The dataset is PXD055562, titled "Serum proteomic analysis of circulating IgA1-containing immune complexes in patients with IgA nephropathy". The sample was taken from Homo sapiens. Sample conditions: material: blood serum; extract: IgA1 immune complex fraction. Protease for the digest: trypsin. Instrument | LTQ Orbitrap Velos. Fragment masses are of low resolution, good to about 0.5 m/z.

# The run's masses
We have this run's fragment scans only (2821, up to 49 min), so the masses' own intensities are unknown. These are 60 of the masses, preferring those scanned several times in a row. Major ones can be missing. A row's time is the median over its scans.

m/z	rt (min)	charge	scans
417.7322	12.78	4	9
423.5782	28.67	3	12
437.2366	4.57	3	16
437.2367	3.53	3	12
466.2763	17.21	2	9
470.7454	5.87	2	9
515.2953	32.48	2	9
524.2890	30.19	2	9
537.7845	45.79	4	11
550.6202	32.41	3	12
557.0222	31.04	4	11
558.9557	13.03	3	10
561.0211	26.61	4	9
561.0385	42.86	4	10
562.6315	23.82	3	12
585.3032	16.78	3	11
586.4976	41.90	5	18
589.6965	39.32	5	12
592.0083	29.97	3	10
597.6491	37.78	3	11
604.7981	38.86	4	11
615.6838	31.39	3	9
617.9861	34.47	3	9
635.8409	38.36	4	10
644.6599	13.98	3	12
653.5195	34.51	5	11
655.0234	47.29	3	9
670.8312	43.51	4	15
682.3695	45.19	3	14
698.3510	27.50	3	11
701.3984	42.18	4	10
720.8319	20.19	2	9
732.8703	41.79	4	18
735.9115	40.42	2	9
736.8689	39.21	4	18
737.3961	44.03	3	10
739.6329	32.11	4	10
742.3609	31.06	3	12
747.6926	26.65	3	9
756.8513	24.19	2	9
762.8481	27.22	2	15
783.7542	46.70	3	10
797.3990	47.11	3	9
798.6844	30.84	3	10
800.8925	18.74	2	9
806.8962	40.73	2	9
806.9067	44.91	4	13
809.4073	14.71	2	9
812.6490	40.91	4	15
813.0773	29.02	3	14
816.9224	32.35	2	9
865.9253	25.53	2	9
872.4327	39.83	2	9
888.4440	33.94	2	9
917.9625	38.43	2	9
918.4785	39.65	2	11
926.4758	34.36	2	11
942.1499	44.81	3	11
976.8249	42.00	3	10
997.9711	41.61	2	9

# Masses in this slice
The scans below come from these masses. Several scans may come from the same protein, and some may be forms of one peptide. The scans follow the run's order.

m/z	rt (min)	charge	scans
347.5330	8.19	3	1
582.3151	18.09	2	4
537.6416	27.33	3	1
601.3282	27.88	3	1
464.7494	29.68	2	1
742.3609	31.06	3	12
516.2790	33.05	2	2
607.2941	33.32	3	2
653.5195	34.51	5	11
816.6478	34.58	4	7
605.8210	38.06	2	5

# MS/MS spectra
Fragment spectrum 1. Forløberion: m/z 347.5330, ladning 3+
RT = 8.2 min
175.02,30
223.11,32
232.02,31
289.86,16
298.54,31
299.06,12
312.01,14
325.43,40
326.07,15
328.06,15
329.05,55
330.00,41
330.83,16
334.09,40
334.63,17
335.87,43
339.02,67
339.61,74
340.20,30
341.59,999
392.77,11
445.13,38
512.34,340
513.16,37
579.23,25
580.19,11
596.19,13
Marked peaks: 175.02 is y1, 341.59 is precursor-H2O^3
Candidates:
#1 KGLPSPQGTR - 0.90
Source protein: Alpha-protein kinase 3 (ALPK3, Q96L96)

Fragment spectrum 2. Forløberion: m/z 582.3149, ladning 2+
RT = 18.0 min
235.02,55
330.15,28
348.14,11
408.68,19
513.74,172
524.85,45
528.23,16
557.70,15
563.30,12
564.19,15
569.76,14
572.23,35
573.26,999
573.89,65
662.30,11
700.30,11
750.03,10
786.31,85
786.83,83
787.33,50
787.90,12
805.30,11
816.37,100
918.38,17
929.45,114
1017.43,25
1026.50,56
Marked peaks: 235.02 is b2, 330.15 is b3-H2O, 348.14 is b3, 513.74 is y9^2, 805.30 is b7, 816.37 is y7, 918.38 is b8, 929.45 is y8, 1017.43 is b9, 1026.50 is y9
Candidates:
#1 HPLPQCEIVK - 0.99
Source protein: C4b-binding protein alpha chain (C4BPA, P04003)

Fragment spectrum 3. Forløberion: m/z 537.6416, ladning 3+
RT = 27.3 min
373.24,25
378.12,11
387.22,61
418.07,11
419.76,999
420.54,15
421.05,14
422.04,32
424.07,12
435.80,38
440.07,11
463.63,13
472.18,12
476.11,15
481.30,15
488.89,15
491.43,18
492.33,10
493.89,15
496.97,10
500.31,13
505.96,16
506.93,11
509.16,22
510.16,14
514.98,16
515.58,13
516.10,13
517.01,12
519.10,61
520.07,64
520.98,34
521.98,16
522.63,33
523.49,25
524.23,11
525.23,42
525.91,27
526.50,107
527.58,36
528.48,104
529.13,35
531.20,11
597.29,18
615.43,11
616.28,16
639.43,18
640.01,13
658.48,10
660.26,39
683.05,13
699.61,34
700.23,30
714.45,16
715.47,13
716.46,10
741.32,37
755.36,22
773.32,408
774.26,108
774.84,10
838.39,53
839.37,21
Marked peaks: 387.22 is b7^2, 419.76 is y7^2, 660.26 is b6, 755.36 is b7-H2O, 773.32 is b7, 774.26 is b7 isotope, 838.39 is y7, 839.37 is y7 isotope
Candidates:
#1 FTEKGPLLRHVASR - 0.85
Source protein: Zinc finger and BTB domain-containing protein 48 (ZBTB48, P10074)

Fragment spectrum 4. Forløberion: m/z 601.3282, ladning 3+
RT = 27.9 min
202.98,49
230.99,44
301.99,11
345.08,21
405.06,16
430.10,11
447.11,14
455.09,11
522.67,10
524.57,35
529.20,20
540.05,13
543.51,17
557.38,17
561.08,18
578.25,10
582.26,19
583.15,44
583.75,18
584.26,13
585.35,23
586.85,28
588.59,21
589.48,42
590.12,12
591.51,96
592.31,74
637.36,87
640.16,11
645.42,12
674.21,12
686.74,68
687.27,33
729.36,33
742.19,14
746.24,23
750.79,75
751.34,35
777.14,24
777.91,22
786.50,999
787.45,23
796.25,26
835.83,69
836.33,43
Marked peaks: 202.98 is a2, 230.99 is b2, 345.08 is y3, 529.20 is b5, 586.85 is y10^2, 637.36 is y11^2, 686.74 is y12^2, 729.36 is b13^2, 750.79 is y13^2, 786.50 is y14^2, 835.83 is y15^2
Candidates:
#1 MVAQVTQTLKLEDTPK - 0.99
Source protein: Apolipoprotein B-100 (APOB, P04114)

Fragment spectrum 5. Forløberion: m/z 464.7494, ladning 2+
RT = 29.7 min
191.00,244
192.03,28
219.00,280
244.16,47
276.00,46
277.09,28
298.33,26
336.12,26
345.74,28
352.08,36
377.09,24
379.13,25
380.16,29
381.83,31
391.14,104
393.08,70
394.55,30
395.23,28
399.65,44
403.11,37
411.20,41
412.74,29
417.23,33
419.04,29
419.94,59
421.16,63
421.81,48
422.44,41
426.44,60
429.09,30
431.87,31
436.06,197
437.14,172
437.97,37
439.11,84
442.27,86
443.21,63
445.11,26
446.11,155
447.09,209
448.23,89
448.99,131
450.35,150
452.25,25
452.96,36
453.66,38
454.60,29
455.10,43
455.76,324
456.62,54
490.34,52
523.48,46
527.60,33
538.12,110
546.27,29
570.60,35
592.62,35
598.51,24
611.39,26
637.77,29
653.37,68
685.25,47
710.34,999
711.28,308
Marked peaks: 191.00 is a2, 219.00 is b2, 244.16 is y2, 276.00 is b3, 391.14 is y3, 421.16 is b4-H2O, 439.11 is b4, 455.76 is precursor-H2O^2, 538.12 is b5, 653.37 is y5, 685.25 is b6, 710.34 is y6, 711.28 is y6 isotope
Candidates:
#1 AFGYVFPK - 0.99
Source protein: Apolipoprotein B-100 (APOB, P04114)

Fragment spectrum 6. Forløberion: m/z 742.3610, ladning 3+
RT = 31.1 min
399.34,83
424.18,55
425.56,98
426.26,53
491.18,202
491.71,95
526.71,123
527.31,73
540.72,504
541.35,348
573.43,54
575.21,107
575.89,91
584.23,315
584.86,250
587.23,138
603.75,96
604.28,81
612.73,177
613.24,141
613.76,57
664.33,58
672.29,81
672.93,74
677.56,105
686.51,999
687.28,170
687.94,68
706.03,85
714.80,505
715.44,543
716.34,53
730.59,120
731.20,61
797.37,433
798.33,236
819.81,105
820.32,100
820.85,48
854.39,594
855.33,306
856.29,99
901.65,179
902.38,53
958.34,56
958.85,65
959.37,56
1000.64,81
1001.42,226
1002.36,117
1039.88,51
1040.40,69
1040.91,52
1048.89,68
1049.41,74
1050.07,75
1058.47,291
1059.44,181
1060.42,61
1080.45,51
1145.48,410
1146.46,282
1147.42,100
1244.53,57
Marked peaks: 399.34 is y6^2, 424.18 is y3, 425.56 is b8^2, 491.18 is b9^2, 527.31 is b5, 540.72 is b10^2, 573.43 is y10^2, 575.21 is b11-H2O^2, 584.23 is b11^2, 587.23 is y4, 603.75 is b12-H2O^2, 612.73 is b12^2, 664.33 is b6, 686.51 is b13^2, 714.80 is b14^2, 797.37 is y6, 798.33 is y6 isotope, 819.81 is b16^2, 854.39 is y7, 855.33 is y7 isotope, 901.65 is b17^2, 958.34 is b18^2, 1000.64 is y18^2, 1001.42 is y8, 1002.36 is y8 isotope, 1049.41 is y19^2, 1058.47 is y9, 1059.44 is y9 isotope, 1080.45 is b10, 1145.48 is y10, 1146.46 is y10 isotope, 1244.53 is y11
Candidates:
#1 KPDVSHGEMVSGFGPIYNYK - 0.99
Source protein: C4b-binding protein alpha chain (C4BPA, P04003)

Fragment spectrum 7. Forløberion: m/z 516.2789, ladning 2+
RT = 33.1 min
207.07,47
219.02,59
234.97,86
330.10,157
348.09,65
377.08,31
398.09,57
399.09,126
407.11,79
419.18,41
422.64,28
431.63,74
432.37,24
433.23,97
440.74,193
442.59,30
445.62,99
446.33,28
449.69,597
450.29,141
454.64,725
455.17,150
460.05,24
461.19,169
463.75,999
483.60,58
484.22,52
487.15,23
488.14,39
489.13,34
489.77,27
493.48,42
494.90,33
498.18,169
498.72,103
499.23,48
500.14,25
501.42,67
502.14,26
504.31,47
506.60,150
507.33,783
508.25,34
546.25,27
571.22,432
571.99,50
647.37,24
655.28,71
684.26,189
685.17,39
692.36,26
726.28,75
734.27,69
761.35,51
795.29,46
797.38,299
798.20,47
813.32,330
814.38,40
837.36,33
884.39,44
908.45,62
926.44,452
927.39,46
Marked peaks: 207.07 is a2, 219.02 is y2, 234.97 is b2, 330.10 is b3-H2O, 348.09 is b3, 377.08 is y4, 399.09 is y8^2, 433.23 is a4, 461.19 is b4, 463.75 is b9^2, 507.33 is precursor-H2O^2, 571.22 is y6, 655.28 is b6, 684.26 is y7, 685.17 is y7 isotope, 726.28 is b7, 795.29 is b8-H2O, 797.38 is y8, 798.20 is y8 isotope, 813.32 is b8, 814.38 is b8 isotope, 884.39 is y9, 908.45 is b9-H2O, 926.44 is b9, 927.39 is b9 isotope
Candidates:
#1 FSLLGHASIS - 0.99
Source protein: C4b-binding protein alpha chain (C4BPA, P04003)

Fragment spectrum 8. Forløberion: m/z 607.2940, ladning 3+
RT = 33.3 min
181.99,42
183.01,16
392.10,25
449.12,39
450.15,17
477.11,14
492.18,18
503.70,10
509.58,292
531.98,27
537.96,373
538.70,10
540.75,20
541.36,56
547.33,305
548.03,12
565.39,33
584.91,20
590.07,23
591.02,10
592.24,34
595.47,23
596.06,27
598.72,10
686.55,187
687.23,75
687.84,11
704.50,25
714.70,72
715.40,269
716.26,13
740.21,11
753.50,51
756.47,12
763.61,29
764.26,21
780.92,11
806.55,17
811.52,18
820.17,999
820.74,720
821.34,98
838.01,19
Against scan 6, this peptide measures about 405.20 Da lighter. Shared peaks include scan 6's b10^2, b13^2, b14^2 and b16^2. Shifted by that mass: that scan's y4 to 181.99 (y1 here), y6 to 392.10 (y3 here), y7 to 449.12 (y4 here), y8 to 596.06 (y5 here).
Marked peaks: 181.99 is y1, 392.10 is y3, 449.12 is y4, 509.58 is b15^3, 540.75 is b10^2, 547.33 is b16^3, 596.06 is y5, 686.55 is b13^2, 714.70 is b14^2, 763.61 is b15^2, 820.17 is b16^2
Candidates:
#1 KPDVSHGEMVSGFGPIY - 0.85
Source protein: C4b-binding protein alpha chain (C4BPA, P04003)

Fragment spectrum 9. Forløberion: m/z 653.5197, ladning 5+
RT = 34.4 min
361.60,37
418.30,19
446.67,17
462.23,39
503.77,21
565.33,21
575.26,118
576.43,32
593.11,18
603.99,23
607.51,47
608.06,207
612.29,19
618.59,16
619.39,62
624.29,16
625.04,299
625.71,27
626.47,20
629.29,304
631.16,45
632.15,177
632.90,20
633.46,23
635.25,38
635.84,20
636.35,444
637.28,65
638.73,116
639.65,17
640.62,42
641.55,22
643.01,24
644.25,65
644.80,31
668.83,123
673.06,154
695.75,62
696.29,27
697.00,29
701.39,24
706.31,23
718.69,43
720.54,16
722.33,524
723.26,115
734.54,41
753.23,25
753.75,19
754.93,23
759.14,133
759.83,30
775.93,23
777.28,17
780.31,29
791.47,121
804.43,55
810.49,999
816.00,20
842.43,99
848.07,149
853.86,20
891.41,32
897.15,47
Marked peaks: 462.23 is y4, 575.26 is y5, 576.43 is y5 isotope, 638.73 is b11^2 or b16^3, 722.33 is y6, 723.26 is y6 isotope, 791.47 is b20^3, 810.49 is b21^3, 848.07 is b22^3
Candidates:
#1 VLVDHFGYTKDDKHEQDMVNGIM[+15.9949]LSVEK - 0.65
#2 VLVDHFGYTKDDKHEQDM[+15.9949]VNGIMLSVEK - 0.25
These differ only in where the modification sits.
Source protein: Apolipoprotein B-100 (APOB, P04114)

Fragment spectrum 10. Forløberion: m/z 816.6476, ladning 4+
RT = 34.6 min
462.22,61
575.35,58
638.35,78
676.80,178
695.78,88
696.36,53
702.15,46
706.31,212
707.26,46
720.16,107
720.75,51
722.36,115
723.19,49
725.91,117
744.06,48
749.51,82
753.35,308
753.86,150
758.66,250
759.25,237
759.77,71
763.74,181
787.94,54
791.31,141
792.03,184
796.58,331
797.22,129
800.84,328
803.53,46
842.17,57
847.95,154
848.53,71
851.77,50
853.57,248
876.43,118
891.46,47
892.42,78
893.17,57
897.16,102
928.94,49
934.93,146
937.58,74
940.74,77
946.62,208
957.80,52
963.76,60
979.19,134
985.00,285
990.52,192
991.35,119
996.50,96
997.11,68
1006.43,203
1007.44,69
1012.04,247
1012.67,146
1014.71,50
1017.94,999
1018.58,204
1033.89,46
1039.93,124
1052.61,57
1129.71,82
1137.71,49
Marked peaks: 462.22 is y4, 575.35 is y5, 676.80 is b17^3 or y12^2, 695.78 is b12^2, 706.31 is y6, 707.26 is y6 isotope, 725.91 is b18^3, 853.57 is b22^3, 876.43 is y8, 934.93 is b24^3, 937.58 is y16^2, 946.62 is y24^3, 985.00 is y25^3, 990.52 is y9, 991.35 is y9 isotope, 1017.94 is y26^3, 1039.93 is b27^3, 1052.61 is y18^2, 1137.71 is b19^2
Candidates:
#1 VLVDHFGYTKDDKHEQDM[+15.9949]VNGIMLSVEK - 0.60
#2 VLVDHFGYTKDDKHEQDMVNGIM[+15.9949]LSVEK - 0.35
These differ only in where the modification sits.
Source protein: Apolipoprotein B-100 (APOB, P04114)

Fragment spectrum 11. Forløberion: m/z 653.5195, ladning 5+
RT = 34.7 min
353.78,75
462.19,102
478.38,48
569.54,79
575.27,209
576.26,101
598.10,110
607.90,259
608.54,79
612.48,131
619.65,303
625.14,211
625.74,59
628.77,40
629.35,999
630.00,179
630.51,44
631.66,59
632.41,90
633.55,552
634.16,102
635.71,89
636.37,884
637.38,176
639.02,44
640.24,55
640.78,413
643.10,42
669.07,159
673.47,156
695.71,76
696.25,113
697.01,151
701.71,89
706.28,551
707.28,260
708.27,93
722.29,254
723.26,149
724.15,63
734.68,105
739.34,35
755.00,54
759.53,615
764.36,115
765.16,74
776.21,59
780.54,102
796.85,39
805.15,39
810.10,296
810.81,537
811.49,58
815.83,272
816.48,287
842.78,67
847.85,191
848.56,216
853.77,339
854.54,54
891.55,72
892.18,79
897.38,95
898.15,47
Marked peaks: 462.19 is y4, 575.27 is y5, 576.26 is y5 isotope, 706.28 is y6, 707.28 is y6 isotope, 805.15 is y14^2, 853.77 is b22^3, 897.38 is b23^3
Candidates:
#1 VLVDHFGYTKDDKHEQDM[+15.9949]VNGIMLSVEK - 0.55
#2 VLVDHFGYTKDDKHEQDMVNGIM[+15.9949]LSVEK - 0.35
These differ only in where the modification sits.
Source protein: Apolipoprotein B-100 (APOB, P04114)

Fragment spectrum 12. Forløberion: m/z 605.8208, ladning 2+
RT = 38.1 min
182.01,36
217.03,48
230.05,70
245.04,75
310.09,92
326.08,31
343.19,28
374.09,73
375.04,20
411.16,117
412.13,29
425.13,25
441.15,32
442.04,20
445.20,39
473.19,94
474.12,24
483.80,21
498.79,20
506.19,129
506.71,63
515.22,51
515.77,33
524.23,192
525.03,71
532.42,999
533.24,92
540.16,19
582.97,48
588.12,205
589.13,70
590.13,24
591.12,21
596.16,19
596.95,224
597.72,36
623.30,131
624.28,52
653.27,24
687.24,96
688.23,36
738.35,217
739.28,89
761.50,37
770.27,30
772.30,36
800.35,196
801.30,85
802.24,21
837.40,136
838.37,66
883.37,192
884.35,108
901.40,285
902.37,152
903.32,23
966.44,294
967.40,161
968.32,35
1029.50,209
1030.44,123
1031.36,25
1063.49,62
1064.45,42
Marked peaks: 182.01 is y1, 217.03 is a2, 245.04 is b2, 310.09 is y2, 374.09 is b3, 375.04 is b3 isotope, 411.16 is y3, 412.13 is y3 isotope, 445.20 is a4, 473.19 is b4, 474.12 is b4 isotope, 483.80 is y8^2, 506.19 is y4-H2O, 524.23 is y4, 532.42 is y9^2, 588.12 is b5, 589.13 is b5 isotope, 596.95 is precursor-H2O^2, 623.30 is y5, 624.28 is y5 isotope, 687.24 is b6, 688.23 is b6 isotope, 738.35 is y6, 739.28 is y6 isotope, 800.35 is b7, 801.30 is b7 isotope, 837.40 is y7, 838.37 is y7 isotope, 883.37 is b8-H2O, 884.35 is b8-H2O isotope, 901.40 is b8, 902.37 is b8 isotope, 966.44 is y8, 967.40 is y8 isotope, 1029.50 is b9, 1030.44 is b9 isotope, 1063.49 is y9, 1064.45 is y9 isotope
Candidates:
#1 FPEVDVLTKY - 0.99
Source protein: Apolipoprotein B-100 (APOB, P04114)

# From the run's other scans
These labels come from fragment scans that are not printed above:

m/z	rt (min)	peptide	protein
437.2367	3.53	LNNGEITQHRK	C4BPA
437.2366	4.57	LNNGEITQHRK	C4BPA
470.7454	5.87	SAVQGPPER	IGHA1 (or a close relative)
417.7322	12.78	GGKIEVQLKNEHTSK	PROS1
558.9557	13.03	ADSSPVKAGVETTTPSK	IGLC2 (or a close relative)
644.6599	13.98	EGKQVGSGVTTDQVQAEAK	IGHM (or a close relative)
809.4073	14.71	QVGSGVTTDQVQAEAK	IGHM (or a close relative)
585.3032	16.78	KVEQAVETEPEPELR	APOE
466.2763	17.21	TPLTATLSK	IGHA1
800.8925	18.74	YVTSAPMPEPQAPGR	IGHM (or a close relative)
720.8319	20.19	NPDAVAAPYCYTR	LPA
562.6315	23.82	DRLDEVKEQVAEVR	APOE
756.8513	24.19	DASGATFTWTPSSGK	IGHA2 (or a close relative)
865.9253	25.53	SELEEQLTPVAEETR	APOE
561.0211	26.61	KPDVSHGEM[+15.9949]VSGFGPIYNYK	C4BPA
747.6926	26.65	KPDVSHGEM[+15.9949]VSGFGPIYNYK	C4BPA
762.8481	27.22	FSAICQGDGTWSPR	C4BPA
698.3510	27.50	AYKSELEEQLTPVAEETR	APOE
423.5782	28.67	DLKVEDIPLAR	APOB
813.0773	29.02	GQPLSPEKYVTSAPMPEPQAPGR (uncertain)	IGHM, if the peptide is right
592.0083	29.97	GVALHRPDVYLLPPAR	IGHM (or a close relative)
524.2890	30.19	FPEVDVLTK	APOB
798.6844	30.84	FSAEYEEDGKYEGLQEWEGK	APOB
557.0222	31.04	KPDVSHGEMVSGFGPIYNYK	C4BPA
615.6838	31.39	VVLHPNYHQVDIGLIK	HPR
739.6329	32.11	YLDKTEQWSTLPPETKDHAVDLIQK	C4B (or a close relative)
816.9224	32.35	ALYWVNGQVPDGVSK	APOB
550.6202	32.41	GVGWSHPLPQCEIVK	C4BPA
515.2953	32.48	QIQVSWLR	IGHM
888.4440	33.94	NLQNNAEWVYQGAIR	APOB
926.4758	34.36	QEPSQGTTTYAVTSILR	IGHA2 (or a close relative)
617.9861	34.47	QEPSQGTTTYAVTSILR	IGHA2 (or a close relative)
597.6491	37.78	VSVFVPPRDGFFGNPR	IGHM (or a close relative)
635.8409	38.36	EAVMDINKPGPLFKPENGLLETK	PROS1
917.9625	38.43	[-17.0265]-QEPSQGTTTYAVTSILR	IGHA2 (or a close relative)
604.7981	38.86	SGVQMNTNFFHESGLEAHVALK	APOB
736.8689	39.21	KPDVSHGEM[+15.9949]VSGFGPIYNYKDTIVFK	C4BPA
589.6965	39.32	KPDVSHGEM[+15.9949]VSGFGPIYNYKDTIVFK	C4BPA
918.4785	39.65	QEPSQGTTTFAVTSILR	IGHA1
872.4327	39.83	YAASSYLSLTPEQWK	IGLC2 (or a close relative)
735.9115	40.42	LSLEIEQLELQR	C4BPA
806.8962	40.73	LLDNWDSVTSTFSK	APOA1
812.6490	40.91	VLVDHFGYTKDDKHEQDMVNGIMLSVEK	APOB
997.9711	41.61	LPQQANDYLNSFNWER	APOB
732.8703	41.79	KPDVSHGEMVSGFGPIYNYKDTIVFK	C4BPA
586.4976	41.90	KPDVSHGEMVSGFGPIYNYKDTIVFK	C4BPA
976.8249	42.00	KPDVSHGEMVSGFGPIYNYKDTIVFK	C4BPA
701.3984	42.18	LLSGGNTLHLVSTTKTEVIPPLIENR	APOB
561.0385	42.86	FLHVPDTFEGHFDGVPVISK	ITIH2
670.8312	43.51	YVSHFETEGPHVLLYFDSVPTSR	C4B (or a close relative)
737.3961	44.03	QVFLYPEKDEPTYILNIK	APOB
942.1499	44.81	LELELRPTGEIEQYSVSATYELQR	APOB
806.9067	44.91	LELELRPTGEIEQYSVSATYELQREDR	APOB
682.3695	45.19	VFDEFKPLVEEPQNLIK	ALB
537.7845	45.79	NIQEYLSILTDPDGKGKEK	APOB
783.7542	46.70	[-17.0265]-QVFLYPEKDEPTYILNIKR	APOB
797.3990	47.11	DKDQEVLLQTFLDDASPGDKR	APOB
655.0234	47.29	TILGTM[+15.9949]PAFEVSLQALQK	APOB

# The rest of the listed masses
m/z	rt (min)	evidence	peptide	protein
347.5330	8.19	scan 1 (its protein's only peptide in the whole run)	KGLPSPQGTR	ALPK3 (rests on one peptide)
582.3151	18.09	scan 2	HPLPQCEIVK	C4BPA
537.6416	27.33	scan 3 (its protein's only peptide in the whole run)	FTEKGPLLRHVASR	ZBTB48 (rests on one peptide)
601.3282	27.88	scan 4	MVAQVTQTLKLEDTPK	APOB
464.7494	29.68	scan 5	AFGYVFPK	APOB
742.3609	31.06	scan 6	KPDVSHGEMVSGFGPIYNYK	C4BPA
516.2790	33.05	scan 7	FSLLGHASIS	C4BPA
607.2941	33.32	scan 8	KPDVSHGEMVSGFGPIY	C4BPA
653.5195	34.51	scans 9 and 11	VLVDHFGYTKDDKHEQDMVNGIM[+15.9949]LSVEK (site uncertain)	APOB
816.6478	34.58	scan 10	VLVDHFGYTKDDKHEQDM[+15.9949]VNGIMLSVEK (site uncertain)	APOB
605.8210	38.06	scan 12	FPEVDVLTKY	APOB

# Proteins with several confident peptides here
- Scans 2, 6, 7 and 8: 4 peptides of C4b-binding protein alpha chain (C4BPA, P04003). These scans cover residues 165-174, 207-216 and 241-260 of its 597 residues.
- Scans 4, 5, 9, 10, 11 and 12: 4 peptides of Apolipoprotein B-100 (APOB, P04114). These scans cover residues 278-293, 733-760, 3269-3276 and 3791-3800 of its 4563 residues.